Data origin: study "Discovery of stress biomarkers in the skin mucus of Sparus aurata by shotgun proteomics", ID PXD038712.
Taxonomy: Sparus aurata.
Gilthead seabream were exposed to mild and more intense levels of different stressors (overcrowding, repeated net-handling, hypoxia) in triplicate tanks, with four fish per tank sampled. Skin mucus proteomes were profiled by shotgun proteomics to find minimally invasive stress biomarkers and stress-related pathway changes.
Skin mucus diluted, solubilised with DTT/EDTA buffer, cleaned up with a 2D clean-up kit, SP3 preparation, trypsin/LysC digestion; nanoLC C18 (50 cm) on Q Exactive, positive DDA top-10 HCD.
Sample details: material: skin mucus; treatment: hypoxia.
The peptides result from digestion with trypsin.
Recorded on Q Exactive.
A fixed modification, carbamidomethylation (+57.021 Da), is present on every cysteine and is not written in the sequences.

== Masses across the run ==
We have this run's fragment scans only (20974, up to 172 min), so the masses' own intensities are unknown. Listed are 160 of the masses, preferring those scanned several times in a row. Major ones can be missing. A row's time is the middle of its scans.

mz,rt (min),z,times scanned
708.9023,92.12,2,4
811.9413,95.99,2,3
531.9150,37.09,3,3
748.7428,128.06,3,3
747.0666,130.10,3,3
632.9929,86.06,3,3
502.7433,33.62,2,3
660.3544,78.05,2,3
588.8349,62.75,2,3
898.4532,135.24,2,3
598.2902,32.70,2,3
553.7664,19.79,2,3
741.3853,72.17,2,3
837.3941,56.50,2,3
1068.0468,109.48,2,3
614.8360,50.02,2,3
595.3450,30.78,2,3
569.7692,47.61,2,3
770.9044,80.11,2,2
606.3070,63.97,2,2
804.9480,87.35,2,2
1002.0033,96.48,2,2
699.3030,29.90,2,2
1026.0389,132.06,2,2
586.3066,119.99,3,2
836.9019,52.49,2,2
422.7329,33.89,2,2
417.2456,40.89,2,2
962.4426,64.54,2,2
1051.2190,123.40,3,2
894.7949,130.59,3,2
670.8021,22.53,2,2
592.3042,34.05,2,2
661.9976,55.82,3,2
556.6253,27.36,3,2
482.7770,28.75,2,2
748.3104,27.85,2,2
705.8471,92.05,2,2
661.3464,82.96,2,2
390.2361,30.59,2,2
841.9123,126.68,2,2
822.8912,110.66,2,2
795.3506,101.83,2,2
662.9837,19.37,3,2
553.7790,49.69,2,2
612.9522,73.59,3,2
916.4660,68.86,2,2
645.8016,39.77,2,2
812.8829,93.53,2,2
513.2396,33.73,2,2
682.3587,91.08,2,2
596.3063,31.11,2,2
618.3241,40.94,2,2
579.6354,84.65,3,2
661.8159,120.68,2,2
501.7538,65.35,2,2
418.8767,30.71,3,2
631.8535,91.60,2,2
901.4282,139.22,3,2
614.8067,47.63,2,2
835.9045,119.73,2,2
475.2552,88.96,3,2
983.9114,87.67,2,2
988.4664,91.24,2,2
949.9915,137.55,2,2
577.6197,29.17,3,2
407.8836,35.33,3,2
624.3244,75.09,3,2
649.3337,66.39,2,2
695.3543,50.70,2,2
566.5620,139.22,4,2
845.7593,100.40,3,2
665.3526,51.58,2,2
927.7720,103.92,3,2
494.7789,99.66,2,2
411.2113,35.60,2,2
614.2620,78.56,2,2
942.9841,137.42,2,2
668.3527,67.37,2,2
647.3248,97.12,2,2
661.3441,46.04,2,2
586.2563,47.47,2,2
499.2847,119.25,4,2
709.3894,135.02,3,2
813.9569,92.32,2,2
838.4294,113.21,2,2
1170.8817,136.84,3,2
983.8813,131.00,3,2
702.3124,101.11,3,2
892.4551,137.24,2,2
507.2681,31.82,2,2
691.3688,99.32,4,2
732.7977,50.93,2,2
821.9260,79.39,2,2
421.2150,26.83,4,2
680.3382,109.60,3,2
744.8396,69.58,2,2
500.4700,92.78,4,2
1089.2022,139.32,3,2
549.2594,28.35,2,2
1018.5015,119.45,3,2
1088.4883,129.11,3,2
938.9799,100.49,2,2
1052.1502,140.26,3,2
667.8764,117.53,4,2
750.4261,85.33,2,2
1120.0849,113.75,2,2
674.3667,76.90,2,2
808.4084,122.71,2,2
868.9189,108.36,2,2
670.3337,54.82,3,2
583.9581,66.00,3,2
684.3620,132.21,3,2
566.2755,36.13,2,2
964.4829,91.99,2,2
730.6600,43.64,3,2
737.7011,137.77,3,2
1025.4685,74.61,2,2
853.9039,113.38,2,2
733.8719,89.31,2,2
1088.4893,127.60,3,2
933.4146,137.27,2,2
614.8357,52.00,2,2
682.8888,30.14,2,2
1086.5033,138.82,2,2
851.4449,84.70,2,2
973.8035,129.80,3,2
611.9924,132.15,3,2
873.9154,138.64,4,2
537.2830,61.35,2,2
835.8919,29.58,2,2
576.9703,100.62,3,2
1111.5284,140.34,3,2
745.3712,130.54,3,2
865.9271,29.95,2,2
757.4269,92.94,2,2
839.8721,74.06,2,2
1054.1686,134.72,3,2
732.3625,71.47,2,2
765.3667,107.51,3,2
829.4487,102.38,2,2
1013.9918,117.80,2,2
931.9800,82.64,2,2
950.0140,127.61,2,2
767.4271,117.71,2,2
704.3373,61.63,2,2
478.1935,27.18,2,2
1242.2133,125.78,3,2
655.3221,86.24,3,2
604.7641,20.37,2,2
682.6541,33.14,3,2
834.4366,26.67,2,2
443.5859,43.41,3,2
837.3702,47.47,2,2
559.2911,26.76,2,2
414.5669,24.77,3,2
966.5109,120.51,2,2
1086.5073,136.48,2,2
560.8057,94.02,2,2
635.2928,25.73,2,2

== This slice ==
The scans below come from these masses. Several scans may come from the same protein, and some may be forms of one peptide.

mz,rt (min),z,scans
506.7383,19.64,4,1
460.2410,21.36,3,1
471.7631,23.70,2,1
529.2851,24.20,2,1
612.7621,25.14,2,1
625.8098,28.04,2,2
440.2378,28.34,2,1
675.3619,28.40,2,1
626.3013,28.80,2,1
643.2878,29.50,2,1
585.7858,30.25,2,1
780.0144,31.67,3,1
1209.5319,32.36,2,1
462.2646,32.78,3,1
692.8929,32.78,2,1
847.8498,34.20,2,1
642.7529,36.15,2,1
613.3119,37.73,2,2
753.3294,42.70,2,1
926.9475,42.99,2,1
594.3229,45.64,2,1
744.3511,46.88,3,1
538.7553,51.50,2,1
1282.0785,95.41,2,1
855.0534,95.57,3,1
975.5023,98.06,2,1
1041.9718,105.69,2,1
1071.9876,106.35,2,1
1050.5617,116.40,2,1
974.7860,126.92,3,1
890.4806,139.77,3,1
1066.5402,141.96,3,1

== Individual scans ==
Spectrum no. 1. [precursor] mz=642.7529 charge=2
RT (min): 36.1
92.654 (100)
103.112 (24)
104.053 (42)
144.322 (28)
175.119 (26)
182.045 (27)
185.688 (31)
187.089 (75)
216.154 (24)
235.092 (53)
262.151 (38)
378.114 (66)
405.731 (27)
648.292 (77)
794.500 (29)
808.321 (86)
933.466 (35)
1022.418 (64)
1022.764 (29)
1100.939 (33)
Proposed sequence: MMDVCGEAESR, confident
Source protein: Rho GTPase-activating protein 17 (arhgap17b, A0A671YHQ2)
Marked peaks:
104.053 M immonium
175.119 y1
235.092 a2
262.151 y2
378.114 b3
648.292 y6
808.321 y7
1022.418 y9

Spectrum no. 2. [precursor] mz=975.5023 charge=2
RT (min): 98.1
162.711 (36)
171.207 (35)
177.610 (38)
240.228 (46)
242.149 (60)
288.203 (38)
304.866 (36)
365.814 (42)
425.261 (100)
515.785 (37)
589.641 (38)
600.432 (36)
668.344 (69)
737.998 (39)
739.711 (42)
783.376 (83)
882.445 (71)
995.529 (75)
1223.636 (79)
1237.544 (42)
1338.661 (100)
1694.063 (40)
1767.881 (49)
Proposed sequence: LQQELDDLLVDQDHLR, confident
Source protein: Myosin-9 (MYH9, A0A671YF98)
Marked peaks:
242.149 b2
288.203 y2
425.261 y3
668.344 y5
783.376 y6
882.445 y7
995.529 y8
1223.636 y10
1338.661 y11

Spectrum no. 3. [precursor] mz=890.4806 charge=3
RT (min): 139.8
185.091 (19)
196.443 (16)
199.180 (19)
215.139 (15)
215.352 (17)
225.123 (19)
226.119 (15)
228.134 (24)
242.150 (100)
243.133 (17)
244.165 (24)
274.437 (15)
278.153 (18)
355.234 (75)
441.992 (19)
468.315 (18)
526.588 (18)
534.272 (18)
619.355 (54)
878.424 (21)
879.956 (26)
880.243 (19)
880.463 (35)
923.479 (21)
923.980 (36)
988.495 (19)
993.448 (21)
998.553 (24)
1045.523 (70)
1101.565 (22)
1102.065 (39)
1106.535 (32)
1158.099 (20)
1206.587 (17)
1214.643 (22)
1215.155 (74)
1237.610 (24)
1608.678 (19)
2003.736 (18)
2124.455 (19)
Proposed sequence: LQLLINESPVRFPGLEEDAPLYR, probable
Source protein: Multiple inositol polyphosphate phosphatase 1 (MINPP1, A0A671XJ46)
Marked peaks:
225.123 b2-NH3
242.150 b2
355.234 b3
468.315 b4
619.355 y5
879.956 y15^2
880.463 y15^2 iso1
923.479 y16^2
923.980 y16^2 iso1
1101.565 y19^2
1102.065 y19^2 iso1
1158.099 y20^2
1214.643 y21^2

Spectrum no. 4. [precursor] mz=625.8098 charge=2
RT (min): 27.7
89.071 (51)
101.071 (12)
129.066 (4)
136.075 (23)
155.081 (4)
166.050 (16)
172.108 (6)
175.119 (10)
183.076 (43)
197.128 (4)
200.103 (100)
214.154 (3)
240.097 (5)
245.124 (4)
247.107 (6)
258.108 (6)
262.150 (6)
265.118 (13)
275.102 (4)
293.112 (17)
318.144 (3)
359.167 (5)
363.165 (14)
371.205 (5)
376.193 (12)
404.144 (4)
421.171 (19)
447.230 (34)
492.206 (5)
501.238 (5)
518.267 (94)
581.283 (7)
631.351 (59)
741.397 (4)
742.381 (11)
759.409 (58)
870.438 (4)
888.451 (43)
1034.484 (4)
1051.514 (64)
Proposed sequence: AQYEQIAANSR, confident
Source protein: Keratin 5 (LOC115584555, A0A671UA90) (or a close relative)
Marked peaks:
101.071 Q immonium
136.075 Y immonium
172.108 a2
175.119 y1
183.076 b2-NH3
200.103 b2
240.097 internal EQ-H2O
245.124 y2-NH3
258.108 internal EQ
262.150 y2
265.118 internal YE-CO
275.102 internal YE-H2O
293.112 internal YE
359.167 y3-NH3
363.165 b3
371.205 y7-H2O^2
376.193 y3
421.171 internal QYE
447.230 y4
492.206 b4
501.238 y5-NH3
518.267 y5
581.283 y10-H2O^2
631.351 y6
741.397 y7-H2O
742.381 y7-NH3
759.409 y7
870.438 y8-H2O
888.451 y8
1034.484 y9-NH3
1051.514 y9

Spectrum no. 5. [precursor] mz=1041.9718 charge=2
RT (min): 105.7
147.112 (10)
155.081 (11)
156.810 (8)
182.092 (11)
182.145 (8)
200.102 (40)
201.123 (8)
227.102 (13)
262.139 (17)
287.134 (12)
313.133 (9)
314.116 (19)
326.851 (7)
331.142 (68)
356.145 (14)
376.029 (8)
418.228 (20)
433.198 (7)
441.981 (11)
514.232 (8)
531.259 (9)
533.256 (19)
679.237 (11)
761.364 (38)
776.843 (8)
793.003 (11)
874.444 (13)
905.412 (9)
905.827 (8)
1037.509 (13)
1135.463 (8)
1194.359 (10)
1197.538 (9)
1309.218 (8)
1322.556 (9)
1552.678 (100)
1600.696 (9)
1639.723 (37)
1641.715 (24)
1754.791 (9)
Proposed sequence: unidentified

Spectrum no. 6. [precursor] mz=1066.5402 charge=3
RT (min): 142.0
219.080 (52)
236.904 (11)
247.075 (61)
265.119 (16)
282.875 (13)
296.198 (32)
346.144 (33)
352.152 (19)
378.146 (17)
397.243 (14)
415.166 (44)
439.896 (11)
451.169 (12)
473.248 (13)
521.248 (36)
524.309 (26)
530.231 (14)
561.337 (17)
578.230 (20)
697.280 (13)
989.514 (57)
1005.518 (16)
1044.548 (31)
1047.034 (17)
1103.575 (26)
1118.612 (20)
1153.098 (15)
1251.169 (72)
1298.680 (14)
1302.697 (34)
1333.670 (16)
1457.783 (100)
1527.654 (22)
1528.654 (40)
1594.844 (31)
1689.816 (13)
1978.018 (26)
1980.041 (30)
Proposed sequence: DMVSYTPVVLDPNTAHPELILSEDLSSVR, probable
Source protein: a variant or close relative of Uncharacterized protein (A0A671W8I2)
Marked peaks:
219.080 a2
247.075 b2
265.119 internal YT
296.198 internal PVV
346.144 b3
352.152 internal SYT
397.243 internal TPVV
415.166 b4-H2O
521.248 internal PNTAH
524.309 internal PVVLD
561.337 y5
578.230 b5-H2O
697.280 b6
989.514 y18^2
1005.518 y9
1047.034 y19^2
1103.575 y20^2
1118.612 y10
1153.098 y21^2
1251.169 y23^2
1457.783 y13
1594.844 y14
1978.018 y18

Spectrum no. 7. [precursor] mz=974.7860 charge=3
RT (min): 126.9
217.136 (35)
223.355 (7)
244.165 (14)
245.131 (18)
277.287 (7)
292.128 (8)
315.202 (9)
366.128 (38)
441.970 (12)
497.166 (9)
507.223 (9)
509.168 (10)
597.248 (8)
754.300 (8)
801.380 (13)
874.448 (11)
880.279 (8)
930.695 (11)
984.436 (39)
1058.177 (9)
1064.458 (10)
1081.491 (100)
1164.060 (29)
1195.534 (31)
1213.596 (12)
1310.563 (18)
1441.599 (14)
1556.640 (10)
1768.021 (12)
Proposed sequence: SDYMVGSYGPRPAEYDFLTTVEEAPK, probable
Source protein: Rho GDP-dissociation inhibitor 1 (ARHGDIA, A0A671TK89)
Marked peaks:
244.165 y2
315.202 y3
366.128 b3
497.166 b4
874.448 y8
1164.060 y21^2
1213.596 y22^2

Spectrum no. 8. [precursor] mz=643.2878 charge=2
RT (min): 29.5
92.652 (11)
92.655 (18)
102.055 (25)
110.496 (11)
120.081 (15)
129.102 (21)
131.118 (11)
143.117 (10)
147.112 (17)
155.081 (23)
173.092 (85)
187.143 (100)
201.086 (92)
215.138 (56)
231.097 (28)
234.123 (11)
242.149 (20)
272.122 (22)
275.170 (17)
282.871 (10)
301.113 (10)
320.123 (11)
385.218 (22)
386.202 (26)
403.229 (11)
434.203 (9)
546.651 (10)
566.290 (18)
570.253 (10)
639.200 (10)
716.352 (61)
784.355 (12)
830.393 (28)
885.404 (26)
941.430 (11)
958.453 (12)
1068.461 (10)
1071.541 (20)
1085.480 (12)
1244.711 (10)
Proposed sequence: AEAETW(diox)YQQK, probable
Source protein: Keratin 5 (LOC115584555, A0A671UA90) (or a close relative)
Marked peaks:
102.055 E immonium
129.102 y1-H2O
147.112 y1
173.092 a2
201.086 b2
272.122 b3
275.170 y2
385.218 y3-H2O
386.202 y3-NH3
403.229 y3
434.203 y6-H2O^2
566.290 y4
784.355 y5
885.404 y6
1068.461 y8-NH3
1085.480 y8

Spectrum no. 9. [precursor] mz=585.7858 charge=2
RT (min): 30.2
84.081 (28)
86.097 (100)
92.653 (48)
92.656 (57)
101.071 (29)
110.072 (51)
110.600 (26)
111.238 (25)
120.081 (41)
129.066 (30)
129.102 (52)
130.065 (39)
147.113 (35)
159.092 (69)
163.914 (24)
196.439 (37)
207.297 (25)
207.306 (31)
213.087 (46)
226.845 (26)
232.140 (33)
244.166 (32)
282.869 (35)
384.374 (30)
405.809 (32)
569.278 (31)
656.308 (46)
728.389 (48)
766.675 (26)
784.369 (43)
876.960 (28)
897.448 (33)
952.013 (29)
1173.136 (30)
Proposed sequence: WSLQSEAHGR, confident
Source protein: Fascin (FSCN1, A0A671WDE7)
Marked peaks:
86.097 L/I immonium
101.071 Q immonium
110.072 H immonium
159.092 W immonium
232.140 y2
569.278 y5
656.308 y6
784.369 y7
897.448 y8

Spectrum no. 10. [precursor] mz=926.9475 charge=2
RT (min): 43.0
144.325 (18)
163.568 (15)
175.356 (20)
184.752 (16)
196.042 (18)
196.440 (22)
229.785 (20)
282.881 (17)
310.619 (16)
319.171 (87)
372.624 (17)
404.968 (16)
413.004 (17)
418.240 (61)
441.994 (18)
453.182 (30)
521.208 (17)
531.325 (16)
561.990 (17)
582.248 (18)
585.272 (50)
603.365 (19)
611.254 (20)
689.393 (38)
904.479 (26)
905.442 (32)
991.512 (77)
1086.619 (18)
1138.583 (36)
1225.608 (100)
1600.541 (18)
Proposed sequence: AGGGGGGGRSFSSQSAIVGSR with an M+1 precursor, probable
Source protein: Keratin 5 (LOC115584555, A0A671UA90) (or a close relative)
Marked peaks:
319.171 y3
418.240 y4
453.182 b8-H2O
531.325 y5
689.393 y7
904.479 y9
991.512 y10
1138.583 y11
1225.608 y12

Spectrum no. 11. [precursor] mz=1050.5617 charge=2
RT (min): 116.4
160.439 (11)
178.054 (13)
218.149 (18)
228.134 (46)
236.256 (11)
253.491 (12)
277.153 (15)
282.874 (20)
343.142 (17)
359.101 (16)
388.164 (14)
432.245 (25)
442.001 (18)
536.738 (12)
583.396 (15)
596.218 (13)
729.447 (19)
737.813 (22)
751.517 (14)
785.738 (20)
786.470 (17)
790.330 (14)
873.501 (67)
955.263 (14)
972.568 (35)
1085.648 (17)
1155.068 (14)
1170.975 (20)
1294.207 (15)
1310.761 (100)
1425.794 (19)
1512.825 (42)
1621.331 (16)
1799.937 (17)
Proposed sequence: VQCSLSDPQLVSGALIDVAK, probable
Source protein: Tripartite motif containing 35-12 (A0A671WMY2)
Marked peaks:
218.149 y2
228.134 b2
388.164 b3
432.245 y4
729.447 y7
786.470 y8
790.330 b7
873.501 y9
972.568 y10
1085.648 y11
1310.761 y13
1425.794 y14
1512.825 y15

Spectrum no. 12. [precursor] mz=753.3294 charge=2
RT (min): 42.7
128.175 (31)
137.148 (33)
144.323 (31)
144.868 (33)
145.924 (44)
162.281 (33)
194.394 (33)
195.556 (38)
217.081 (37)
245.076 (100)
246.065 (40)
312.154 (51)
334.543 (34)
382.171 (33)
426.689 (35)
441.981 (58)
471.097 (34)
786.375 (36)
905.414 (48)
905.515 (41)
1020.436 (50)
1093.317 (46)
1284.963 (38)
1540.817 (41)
Proposed sequence: DELQDEMNNQAAK, probable
Source protein: Myosin-9 (MYH9, A0A671YF98)
Marked peaks:
217.081 a2
245.076 b2
905.414 y8
1020.436 y9

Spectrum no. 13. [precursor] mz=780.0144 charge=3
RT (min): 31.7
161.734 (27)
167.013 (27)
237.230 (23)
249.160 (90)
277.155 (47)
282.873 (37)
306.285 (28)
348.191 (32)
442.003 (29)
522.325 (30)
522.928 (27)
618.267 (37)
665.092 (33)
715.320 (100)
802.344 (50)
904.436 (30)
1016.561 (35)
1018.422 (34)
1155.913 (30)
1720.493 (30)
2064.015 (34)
Proposed sequence: YIAADKDGNVTGDSESPGPECR, probable
Source protein: Fascin (FSCN1, A0A671WDE7)
Marked peaks:
249.160 a2
277.155 b2
348.191 b3
618.267 y5
715.320 y6
802.344 y7
1018.422 y9

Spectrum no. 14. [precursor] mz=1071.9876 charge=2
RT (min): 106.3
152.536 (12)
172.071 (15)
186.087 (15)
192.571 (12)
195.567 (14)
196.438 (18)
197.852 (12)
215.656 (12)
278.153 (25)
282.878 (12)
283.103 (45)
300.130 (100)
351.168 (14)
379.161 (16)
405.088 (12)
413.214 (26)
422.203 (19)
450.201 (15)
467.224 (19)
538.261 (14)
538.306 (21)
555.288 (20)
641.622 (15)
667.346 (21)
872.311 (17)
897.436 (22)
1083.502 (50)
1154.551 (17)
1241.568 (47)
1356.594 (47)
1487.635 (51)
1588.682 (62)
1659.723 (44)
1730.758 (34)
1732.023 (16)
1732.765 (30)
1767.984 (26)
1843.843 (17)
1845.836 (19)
Proposed sequence: NGQLAATMDSAGETEEFIMK, confident
Source protein: Fascin (FSCN1, A0A671WDE7)
Marked peaks:
172.071 b2
186.087 internal GQ
278.153 y2
283.103 b3-NH3
300.130 b3
413.214 b4
467.224 b5-NH3
538.261 b6-NH3
538.306 y4
555.288 b6
667.346 y5
897.436 y7
1083.502 y9
1241.568 y11
1356.594 y12
1487.635 y13
1588.682 y14
1659.723 y15
1730.758 y16
1843.843 y17

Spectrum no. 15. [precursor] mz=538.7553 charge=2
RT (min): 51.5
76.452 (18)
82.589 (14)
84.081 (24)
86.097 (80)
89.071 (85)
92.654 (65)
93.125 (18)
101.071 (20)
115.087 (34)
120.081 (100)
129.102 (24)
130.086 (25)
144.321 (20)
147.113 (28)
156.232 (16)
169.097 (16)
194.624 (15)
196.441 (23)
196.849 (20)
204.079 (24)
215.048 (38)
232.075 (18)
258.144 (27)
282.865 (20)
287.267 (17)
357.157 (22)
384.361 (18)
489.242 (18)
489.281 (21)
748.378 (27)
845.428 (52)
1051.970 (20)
Proposed sequence: ACPMQWGVK, confident
Source protein: aldose reductase (AKR1B1, A0A671YFB2)
Marked peaks:
84.081 K-NH3 immonium
101.071 Q immonium
129.102 y1-H2O
130.086 y1-NH3
147.113 y1
204.079 a2
232.075 b2
357.157 internal PMQ
489.281 y4
748.378 y6
845.428 y7

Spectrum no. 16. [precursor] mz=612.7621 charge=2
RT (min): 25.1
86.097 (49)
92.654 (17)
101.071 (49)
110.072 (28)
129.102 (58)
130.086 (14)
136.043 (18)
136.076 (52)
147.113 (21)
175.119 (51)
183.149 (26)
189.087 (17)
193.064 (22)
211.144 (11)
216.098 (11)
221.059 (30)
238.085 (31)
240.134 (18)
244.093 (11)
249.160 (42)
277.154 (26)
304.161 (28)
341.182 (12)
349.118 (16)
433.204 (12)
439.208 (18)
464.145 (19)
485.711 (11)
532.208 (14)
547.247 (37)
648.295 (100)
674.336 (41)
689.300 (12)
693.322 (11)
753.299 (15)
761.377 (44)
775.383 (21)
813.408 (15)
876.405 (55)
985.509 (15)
Proposed sequence: M(diox)GQDLTNEER, probable
Source protein: 14-3-3 domain-containing protein (ywhaq, A0A671YNB7)
Marked peaks:
86.097 L/I immonium
101.071 Q immonium
136.043 a1
175.119 y1
193.064 a2
216.098 internal TN
221.059 b2
244.093 internal QD
304.161 y2
349.118 b3
433.204 y3
464.145 b4
547.247 y4
648.295 y5
761.377 y6
876.405 y7

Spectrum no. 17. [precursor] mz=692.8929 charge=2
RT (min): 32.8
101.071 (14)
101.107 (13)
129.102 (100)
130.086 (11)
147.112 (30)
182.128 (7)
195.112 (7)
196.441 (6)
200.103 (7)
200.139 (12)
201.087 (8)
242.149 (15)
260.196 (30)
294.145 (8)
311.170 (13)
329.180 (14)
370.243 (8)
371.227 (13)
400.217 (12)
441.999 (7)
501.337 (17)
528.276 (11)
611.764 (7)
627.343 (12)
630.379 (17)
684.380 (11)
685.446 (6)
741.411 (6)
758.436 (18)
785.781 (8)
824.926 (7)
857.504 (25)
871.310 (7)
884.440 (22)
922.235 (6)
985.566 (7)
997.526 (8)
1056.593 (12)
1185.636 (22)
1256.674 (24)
Proposed sequence: KAEAQVQELQLK, confident
Source protein: Myosin-9 (MYH9, A0A671YF98)
Marked peaks:
101.071 Q immonium
101.107 a1
129.102 y1-H2O
130.086 y1-NH3
147.112 y1
182.128 b2-H2O
200.103 internal AQ
200.139 b2
201.087 internal AE
242.149 internal LQ
260.196 y2
311.170 b3-H2O
329.180 b3
370.243 y3-H2O
371.227 y3-NH3
400.217 b4
501.337 y4
528.276 b5
627.343 b6
630.379 y5
684.380 precursor-NH3^2
741.411 y6-NH3
758.436 y6
857.504 y7
884.440 b8
985.566 y8
997.526 b9
1056.593 y9
1185.636 y10
1256.674 y11

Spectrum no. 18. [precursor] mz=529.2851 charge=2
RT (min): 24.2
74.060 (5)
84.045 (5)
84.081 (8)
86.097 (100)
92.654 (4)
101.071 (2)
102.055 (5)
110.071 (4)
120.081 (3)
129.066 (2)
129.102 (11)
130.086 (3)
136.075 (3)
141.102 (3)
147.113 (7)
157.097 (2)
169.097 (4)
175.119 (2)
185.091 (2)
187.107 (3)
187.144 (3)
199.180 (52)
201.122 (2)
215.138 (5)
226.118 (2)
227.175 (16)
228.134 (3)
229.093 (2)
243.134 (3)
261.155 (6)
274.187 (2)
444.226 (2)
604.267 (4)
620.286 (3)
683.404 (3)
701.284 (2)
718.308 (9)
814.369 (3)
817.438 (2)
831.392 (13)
Proposed sequence: LIINNNDNK, confident
Source protein: Coatomer subunit delta (ARCN1, A0A671UKN7)
Marked peaks:
84.081 K-NH3 immonium
86.097 L/I immonium
129.102 y1-H2O
130.086 y1-NH3
147.113 y1
199.180 a2
227.175 b2
228.134 internal IN
229.093 internal NN
261.155 y2
604.267 y5
701.284 y6-NH3
718.308 y6
814.369 y7-NH3
831.392 y7

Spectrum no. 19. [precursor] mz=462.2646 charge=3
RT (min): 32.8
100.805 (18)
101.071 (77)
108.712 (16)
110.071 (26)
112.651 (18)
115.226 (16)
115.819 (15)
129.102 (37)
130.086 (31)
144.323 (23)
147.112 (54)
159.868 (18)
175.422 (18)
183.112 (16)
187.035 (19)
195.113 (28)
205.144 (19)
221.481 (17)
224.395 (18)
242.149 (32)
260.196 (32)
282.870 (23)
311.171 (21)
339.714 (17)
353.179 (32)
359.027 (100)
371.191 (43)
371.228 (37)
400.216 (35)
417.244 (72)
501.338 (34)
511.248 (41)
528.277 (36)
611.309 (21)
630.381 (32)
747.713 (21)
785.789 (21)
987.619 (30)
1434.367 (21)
Same neutral mass as scan 17, at another charge and at about the same time. Recurring here: that scan's b4, b5, y1, y2, y4 and y5.
Proposed sequence: KAEAQVQELQLK, confident
Source protein: Myosin-9 (MYH9, A0A671YF98)
Marked peaks:
101.071 Q immonium
129.102 y1-H2O
130.086 y1-NH3
147.112 y1
183.112 b2-NH3
260.196 y2
311.171 b3-H2O
353.179 internal QEL-H2O
371.191 internal QEL
371.228 y3-NH3
400.216 b4
501.338 y4
511.248 b5-NH3
528.277 b5
630.381 y5

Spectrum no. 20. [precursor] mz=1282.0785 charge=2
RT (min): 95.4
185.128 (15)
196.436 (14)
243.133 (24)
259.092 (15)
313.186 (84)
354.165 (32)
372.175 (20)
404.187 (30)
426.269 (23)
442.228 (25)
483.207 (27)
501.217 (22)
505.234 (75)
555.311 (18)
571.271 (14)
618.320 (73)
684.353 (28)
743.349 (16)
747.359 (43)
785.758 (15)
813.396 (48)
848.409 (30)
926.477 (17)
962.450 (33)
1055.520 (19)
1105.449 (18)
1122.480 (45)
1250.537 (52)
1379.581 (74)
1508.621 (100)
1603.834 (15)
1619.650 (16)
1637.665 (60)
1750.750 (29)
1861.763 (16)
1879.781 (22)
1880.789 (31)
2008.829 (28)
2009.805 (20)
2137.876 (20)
Proposed sequence: IAQLEEELEEEQCNTELTNDR, confident
Source protein: Myosin-9 (MYH9, A0A671YF98)
Marked peaks:
185.128 b2
243.133 internal LE
259.092 internal EE
313.186 b3
354.165 internal LEE-H2O
372.175 internal LEE
404.187 y3
426.269 b4
442.228 internal AQLE
501.217 internal LEEE
505.234 y4
555.311 b5
618.320 y5
684.353 b6
747.359 y6
813.396 b7
848.409 y7
926.477 b8
962.450 y8
1055.520 b9
1105.449 y9-NH3
1122.480 y9
1250.537 y10
1379.581 y11
1508.621 y12
1619.650 y13-H2O
1637.665 y13
1750.750 y14
1861.763 y15-H2O
1879.781 y15
1880.789 y15 iso1
2008.829 y16
2137.876 y17

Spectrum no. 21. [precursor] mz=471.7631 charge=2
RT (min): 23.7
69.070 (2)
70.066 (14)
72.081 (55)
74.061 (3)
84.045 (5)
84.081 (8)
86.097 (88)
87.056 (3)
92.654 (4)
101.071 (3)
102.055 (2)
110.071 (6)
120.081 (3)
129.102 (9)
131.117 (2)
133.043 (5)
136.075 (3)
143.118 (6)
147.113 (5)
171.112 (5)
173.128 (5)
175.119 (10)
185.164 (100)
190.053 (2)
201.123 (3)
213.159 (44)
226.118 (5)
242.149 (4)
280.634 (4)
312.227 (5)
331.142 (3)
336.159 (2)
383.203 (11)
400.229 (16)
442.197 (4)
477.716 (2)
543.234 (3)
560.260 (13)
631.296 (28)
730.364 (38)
Proposed sequence: VIVACPQR, confident
Source protein: Acylamino-acid-releasing enzyme (apeh, A0A671UZN5)
Marked peaks:
70.066 P immonium
72.081 V immonium
84.045 Q-NH3 immonium
86.097 L/I immonium
101.071 Q immonium
133.043 C(cam) immonium
143.118 internal VA-CO
171.112 internal VA
175.119 y1
185.164 a2
213.159 b2
226.118 internal PQ
280.634 y4^2
312.227 b3
331.142 internal VAC
383.203 y3-NH3
400.229 y3
543.234 y4-NH3
560.260 y4
631.296 y5
730.364 y6

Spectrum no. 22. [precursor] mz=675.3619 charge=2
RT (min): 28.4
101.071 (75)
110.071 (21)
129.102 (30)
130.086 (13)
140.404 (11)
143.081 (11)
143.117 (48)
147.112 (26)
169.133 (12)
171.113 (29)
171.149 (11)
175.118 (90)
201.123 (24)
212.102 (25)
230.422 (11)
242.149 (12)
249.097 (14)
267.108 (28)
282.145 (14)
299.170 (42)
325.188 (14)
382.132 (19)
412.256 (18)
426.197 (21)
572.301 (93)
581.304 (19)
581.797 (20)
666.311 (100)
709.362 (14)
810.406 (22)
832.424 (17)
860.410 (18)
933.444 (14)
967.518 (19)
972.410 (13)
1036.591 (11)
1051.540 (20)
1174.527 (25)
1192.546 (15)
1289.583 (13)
Proposed sequence: GLQLQTHPNVDK, confident
Source protein: Coatomer subunit delta (ARCN1, A0A671UKN7)
Marked peaks:
101.071 Q immonium
110.071 H immonium
129.102 y1-H2O
130.086 y1-NH3
143.117 a2
147.112 y1
171.113 b2
282.145 b3-NH3
299.170 b3
412.256 b4
426.197 internal PNVD
572.301 y5
581.304 y10-H2O^2
581.797 y10-NH3^2
709.362 y6
810.406 y7
1051.540 y9

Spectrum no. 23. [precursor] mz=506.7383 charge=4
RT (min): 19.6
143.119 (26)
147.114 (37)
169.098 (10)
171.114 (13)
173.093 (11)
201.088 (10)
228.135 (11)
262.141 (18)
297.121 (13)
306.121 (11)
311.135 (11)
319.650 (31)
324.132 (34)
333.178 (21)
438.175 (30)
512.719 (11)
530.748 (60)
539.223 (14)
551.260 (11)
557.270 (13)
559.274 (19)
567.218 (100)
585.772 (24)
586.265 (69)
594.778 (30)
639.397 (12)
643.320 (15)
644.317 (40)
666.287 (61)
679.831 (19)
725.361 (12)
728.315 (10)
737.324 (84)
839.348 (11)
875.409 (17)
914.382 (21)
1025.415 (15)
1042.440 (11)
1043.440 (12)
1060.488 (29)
Proposed sequence: DAHNEVAVQGQCRPEADK, confident
Source protein: Ubiquitin carboxyl-terminal hydrolase (UCHL1, A0A671YXK2)
Marked peaks:
143.119 internal VA-CO
147.114 y1
171.114 internal VA
173.093 internal EA-CO
201.088 internal EA
228.135 internal VQ
262.141 y2
306.121 b3-H2O
324.132 b3
333.178 y3
438.175 b4
530.748 y9^2
539.223 a5
559.274 y5
567.218 b5
585.772 y10-H2O^2
586.265 y10-NH3^2
594.778 y10^2
644.317 y11^2
666.287 b6
679.831 y12^2
737.324 b7
875.409 y7
1060.488 y9

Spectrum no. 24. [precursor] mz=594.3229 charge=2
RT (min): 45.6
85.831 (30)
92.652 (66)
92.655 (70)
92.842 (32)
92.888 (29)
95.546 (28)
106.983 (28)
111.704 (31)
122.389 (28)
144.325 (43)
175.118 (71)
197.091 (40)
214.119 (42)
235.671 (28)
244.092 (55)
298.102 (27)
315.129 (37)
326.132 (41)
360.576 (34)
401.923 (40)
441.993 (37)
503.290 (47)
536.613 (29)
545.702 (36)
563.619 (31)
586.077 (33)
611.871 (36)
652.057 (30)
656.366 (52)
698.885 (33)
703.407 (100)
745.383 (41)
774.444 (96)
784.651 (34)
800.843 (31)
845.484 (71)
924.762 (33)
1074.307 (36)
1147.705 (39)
Proposed sequence: VNEAASLISQR, confident
Source protein: Drebrin-like b (DBNL, A0A671YCF7)
Marked peaks:
175.118 y1
197.091 b2-NH3
214.119 b2
315.129 internal NEA
326.132 b3-NH3
503.290 y4
703.407 y6
774.444 y7
845.484 y8

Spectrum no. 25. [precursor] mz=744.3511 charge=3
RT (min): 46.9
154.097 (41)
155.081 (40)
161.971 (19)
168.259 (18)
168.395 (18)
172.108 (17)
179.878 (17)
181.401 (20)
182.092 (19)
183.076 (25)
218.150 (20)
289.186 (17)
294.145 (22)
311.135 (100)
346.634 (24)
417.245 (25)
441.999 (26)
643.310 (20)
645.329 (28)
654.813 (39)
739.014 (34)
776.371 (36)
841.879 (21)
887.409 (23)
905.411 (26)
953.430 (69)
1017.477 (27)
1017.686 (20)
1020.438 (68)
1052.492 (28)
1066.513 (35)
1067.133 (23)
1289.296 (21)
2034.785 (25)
Proposed sequence: QAQLERDELQDEMNNQAAK, probable
Source protein: Myosin-9 (MYH9, A0A671YF98)
Marked peaks:
172.108 a2
182.092 b2-H2O
183.076 b2-NH3
218.150 y2
289.186 y3
311.135 b3-NH3
417.245 y4
645.329 y6
654.813 b11-H2O^2
776.371 y7
841.879 b14-H2O^2
887.409 y8-H2O
905.411 y8
953.430 b8-NH3
1020.438 y9
1066.513 b9-NH3

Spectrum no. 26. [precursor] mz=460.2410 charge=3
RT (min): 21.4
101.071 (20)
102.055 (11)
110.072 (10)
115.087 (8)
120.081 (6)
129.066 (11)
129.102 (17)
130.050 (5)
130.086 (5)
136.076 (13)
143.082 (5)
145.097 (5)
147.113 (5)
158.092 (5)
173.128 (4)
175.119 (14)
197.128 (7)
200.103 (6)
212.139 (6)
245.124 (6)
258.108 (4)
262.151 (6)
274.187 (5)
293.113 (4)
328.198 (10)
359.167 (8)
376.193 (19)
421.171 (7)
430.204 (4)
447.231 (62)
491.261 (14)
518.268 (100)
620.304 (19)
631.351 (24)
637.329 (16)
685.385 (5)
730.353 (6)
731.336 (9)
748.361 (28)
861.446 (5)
Compared with scan 4, this peptide measures about 128.10 Da heavier. Recurring here: scan 4's y1, y2, y3, y4, y5 and y6. Shifted by that mass: scan 4's b2 to 328.198 (b3 here), b3 to 491.261 (b4 here), b4 to 620.304 (b5 here).
Proposed sequence: KAQYEQIAANSR, confident
Source protein: Keratin 5 (LOC115584555, A0A671UA90) (or a close relative)
Marked peaks:
101.071 Q immonium
102.055 E immonium
115.087 internal AA-CO
136.076 Y immonium
143.082 internal AA
158.092 y1-NH3
175.119 y1
200.103 internal AQ
245.124 y2-NH3
258.108 internal EQ
262.151 y2
293.113 internal YE
328.198 b3
359.167 y3-NH3
376.193 y3
421.171 internal QYE
430.204 y4-NH3
447.231 y4
491.261 b4
518.268 y5
620.304 b5
631.351 y6
730.353 b6-H2O
731.336 b6-NH3
748.361 b6
861.446 b7

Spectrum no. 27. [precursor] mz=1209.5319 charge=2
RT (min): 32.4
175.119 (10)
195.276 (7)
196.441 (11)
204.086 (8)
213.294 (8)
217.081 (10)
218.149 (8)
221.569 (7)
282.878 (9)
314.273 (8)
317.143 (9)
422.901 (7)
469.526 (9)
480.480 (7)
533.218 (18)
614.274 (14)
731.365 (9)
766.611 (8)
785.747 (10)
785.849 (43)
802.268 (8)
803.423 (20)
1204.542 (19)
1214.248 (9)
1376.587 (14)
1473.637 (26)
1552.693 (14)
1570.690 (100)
Proposed sequence: SEVTSGATDPPGDGETGENAEQAAK, probable
Source protein: Sorting nexin-1 (SNX1, A0A671VPE9)
Marked peaks:
217.081 b2
218.149 y2
317.143 internal TSGA
614.274 b7-H2O
731.365 y7
785.849 y16^2
1204.542 y12
1376.587 y14
1473.637 y15
1552.693 y16-H2O
1570.690 y16

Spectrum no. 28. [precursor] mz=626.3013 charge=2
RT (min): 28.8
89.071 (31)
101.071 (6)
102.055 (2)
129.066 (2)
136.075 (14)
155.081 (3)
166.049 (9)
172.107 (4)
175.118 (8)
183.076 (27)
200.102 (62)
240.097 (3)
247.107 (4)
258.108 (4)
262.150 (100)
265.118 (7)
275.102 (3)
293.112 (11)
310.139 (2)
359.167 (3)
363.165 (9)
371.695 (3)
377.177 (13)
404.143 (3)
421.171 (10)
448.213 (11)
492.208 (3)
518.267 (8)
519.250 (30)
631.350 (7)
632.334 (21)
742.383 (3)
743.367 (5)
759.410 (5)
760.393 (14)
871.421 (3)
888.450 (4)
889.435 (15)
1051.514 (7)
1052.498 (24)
Against scan 4, the neutral mass is about 0.98 Da heavier. The peaks in common include scan 4's b2, b3, b4, y1 and y2. Shifted by that mass: that scan's y3 to 377.177, y4 to 448.213, y5 to 519.250, y6 to 632.334, y7 to 760.393.
Proposed sequence: AQYEQIAAN(deam)SR, confident
Source protein: Keratin 5 (LOC115584555, A0A671UA90) (or a close relative)
Marked peaks:
101.071 Q immonium
102.055 E immonium
136.075 Y immonium
172.107 a2
175.118 y1
183.076 b2-NH3
200.102 b2
240.097 internal EQ-H2O
258.108 internal EQ
262.150 y2
265.118 internal YE-CO
275.102 internal YE-H2O
293.112 internal YE
359.167 y3-H2O
363.165 b3
371.695 y7-H2O^2
377.177 y3
421.171 internal QYE
448.213 y4
492.208 b4
519.250 y5
632.334 y6
742.383 y7-H2O
743.367 y7-NH3
760.393 y7
871.421 y8-H2O
889.435 y8
1052.498 y9

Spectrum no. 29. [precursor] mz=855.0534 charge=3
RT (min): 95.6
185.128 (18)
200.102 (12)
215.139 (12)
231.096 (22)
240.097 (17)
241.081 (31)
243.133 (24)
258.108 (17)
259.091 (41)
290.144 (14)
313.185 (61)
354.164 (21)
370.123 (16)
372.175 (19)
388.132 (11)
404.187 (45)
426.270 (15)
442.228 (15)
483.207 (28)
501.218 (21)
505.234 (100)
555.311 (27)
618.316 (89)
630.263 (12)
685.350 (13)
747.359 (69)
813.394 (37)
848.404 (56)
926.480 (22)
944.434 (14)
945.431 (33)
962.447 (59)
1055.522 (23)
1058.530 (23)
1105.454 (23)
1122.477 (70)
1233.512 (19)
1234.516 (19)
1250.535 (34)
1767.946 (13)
The same neutral mass as scan 20, in a different charge state and at about the same time. The peaks in common include scan 20's y3, y4, y5, y6, y7, y8, y9 and y10.
Proposed sequence: IAQLEEELEEEQCNTELTNDR, confident
Source protein: Myosin-9 (MYH9, A0A671YF98)
Marked peaks:
185.128 b2
200.102 internal AQ
215.139 internal LT
231.096 internal TE
240.097 internal EQ-H2O
241.081 internal EE-H2O
243.133 internal LE
258.108 internal EQ
259.091 internal EE
290.144 y2
313.185 b3
354.164 internal LEE-H2O
370.123 internal EEE-H2O
372.175 internal LEE
388.132 internal EEE
404.187 y3
426.270 b4
442.228 internal AQLE
501.218 internal LEEE
505.234 y4
555.311 b5
618.316 y5
747.359 y6
813.394 b7
848.404 y7
926.480 b8
944.434 y8-H2O
945.431 y8-NH3
962.447 y8
1055.522 b9
1105.454 y9-NH3
1122.477 y9
1233.512 y10-NH3
1234.516 y10-NH3 iso1
1250.535 y10

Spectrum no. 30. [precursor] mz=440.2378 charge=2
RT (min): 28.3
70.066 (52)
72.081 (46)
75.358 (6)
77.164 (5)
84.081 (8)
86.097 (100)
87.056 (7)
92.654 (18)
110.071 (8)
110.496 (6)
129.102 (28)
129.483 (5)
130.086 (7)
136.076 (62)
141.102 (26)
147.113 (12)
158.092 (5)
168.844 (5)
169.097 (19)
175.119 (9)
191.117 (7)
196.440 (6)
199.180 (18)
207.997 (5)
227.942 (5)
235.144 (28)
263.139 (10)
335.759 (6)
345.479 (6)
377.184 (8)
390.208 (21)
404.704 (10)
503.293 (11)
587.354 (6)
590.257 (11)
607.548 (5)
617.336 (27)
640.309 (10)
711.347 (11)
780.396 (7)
Proposed sequence: VYNLGTGR, confident
Source protein: UDP-glucose 4-epimerase (GALE, A0A671YU19)
Marked peaks:
72.081 V immonium
86.097 L/I immonium
87.056 N immonium
136.076 Y immonium
158.092 y1-NH3
175.119 y1
235.144 a2
263.139 b2
377.184 b3
390.208 y4
503.293 y5
617.336 y6
780.396 y7

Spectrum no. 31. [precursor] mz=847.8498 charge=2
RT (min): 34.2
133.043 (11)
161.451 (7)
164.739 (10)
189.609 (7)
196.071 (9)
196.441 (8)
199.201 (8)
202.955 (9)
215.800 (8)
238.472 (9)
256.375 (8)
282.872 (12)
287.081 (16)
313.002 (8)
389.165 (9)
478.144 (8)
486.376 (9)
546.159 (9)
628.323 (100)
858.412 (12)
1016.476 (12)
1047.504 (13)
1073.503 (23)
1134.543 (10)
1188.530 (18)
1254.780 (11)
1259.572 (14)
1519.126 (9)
Proposed sequence: GSCMADGSATEPPVCR, probable
Source protein: Beta-2-glycoprotein 1 (APOH, A0A671UAX0)
Marked peaks:
133.043 C(cam) immonium
287.081 b3-H2O
389.165 internal SATE
478.144 internal CMAD
628.323 y5
858.412 y7
1016.476 y9
1073.503 y10
1188.530 y11
1259.572 y12

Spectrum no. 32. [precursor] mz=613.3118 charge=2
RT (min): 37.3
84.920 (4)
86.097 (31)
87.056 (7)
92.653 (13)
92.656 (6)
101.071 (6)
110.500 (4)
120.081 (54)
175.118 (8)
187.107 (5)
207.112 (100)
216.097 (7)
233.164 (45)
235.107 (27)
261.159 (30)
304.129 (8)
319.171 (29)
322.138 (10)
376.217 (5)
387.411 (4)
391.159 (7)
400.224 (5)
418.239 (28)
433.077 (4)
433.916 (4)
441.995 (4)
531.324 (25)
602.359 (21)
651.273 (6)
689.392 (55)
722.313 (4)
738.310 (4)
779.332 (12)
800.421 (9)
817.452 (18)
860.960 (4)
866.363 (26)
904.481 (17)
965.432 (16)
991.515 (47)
Proposed sequence: SFSSQSAIVGSR, confident
Source protein: Keratin 5 (LOC115584555, A0A671UA90) (or a close relative)
Marked peaks:
86.097 L/I immonium
101.071 Q immonium
120.081 F immonium
175.118 y1
207.112 a2
216.097 internal SQ
235.107 b2
304.129 b3-H2O
319.171 y3
322.138 b3
391.159 b4-H2O
400.224 y4-H2O
418.239 y4
531.324 y5
602.359 y6
689.392 y7
800.421 y8-NH3
817.452 y8
904.481 y9
991.515 y10
Another precursor seems to contribute: LFVSGACDASAK (2+, m/z 613.30): b2 261.159, y4 376.217, y6 651.273, y7 722.313, y8 779.332, y9 866.363, y10 965.432

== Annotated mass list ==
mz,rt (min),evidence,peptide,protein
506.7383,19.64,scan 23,DAHNEVAVQGQCRPEADK,UCHL1
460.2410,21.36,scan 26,KAQYEQIAANSR,Keratin 5 (A0A671UA90) (or a close relative)
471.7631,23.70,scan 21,VIVACPQR,apeh
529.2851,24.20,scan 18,LIINNNDNK,ARCN1
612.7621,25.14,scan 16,M(diox)GQDLTNEER,ywhaq
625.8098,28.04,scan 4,AQYEQIAANSR,Keratin 5 (A0A671UA90) (or a close relative)
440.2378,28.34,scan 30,VYNLGTGR,GALE
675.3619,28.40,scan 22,GLQLQTHPNVDK,ARCN1
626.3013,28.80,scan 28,AQYEQIAAN(deam)SR,Keratin 5 (A0A671UA90) (or a close relative)
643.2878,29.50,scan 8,AEAETW(diox)YQQK,Keratin 5 (A0A671UA90) (or a close relative)
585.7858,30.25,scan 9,WSLQSEAHGR,FSCN1
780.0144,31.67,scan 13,YIAADKDGNVTGDSESPGPECR,FSCN1
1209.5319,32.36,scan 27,SEVTSGATDPPGDGETGENAEQAAK,SNX1
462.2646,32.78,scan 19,KAEAQVQELQLK,MYH9
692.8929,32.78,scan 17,KAEAQVQELQLK,MYH9
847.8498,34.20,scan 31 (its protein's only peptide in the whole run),GSCMADGSATEPPVCR,APOH (rests on one peptide)
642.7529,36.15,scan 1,MMDVCGEAESR,arhgap17b
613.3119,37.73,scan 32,SFSSQSAIVGSR,Keratin 5 (A0A671UA90) (or a close relative)
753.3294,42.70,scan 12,DELQDEMNNQAAK,MYH9
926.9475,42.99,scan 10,AGGGGGGGRSFSSQSAIVGSR with an M+1 precursor,Keratin 5 (A0A671UA90) (or a close relative)
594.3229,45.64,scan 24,VNEAASLISQR,DBNL
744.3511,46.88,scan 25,QAQLERDELQDEMNNQAAK,MYH9
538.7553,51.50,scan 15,ACPMQWGVK,AKR1B1
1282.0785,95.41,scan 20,IAQLEEELEEEQCNTELTNDR,MYH9
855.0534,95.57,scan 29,IAQLEEELEEEQCNTELTNDR,MYH9
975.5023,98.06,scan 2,LQQELDDLLVDQDHLR,MYH9
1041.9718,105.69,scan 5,unassigned,-
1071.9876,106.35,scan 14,NGQLAATMDSAGETEEFIMK,FSCN1
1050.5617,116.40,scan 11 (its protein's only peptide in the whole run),VQCSLSDPQLVSGALIDVAK,Tripartite motif containing 35-12 (A0A671WMY2) (rests on one peptide)
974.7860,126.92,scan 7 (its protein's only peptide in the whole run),SDYMVGSYGPRPAEYDFLTTVEEAPK,ARHGDIA (rests on one peptide)
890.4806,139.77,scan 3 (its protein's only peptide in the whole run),LQLLINESPVRFPGLEEDAPLYR,MINPP1 (rests on one peptide)
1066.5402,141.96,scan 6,DMVSYTPVVLDPNTAHPELILSEDLSSVR,a variant or close relative of Uncharacterized protein (A0A671W8I2)

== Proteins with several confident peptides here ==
- Scans 2, 12, 17, 19, 20, 25 and 29: 5 peptides of Myosin-9 (MYH9, A0A671YF98). These scans cover residues 1253-1264, 1422-1437, 1702-1720 and 1735-1755 of its 1961 residues.
- Scans 4, 8, 10, 26, 28 and 32: 5 peptides of Keratin 5 (LOC115584555, A0A671UA90). These scans cover residues 37-57 and 331-352 of its 561 residues.
- Scans 9, 13 and 14: 3 peptides of Fascin (FSCN1, A0A671WDE7). These scans cover residues 72-93, 104-113 and 362-381 of its 497 residues.
- Scans 18 and 22: 2 peptides of Coatomer subunit delta (ARCN1, A0A671UKN7). These scans cover residues 326-346 of its 522 residues.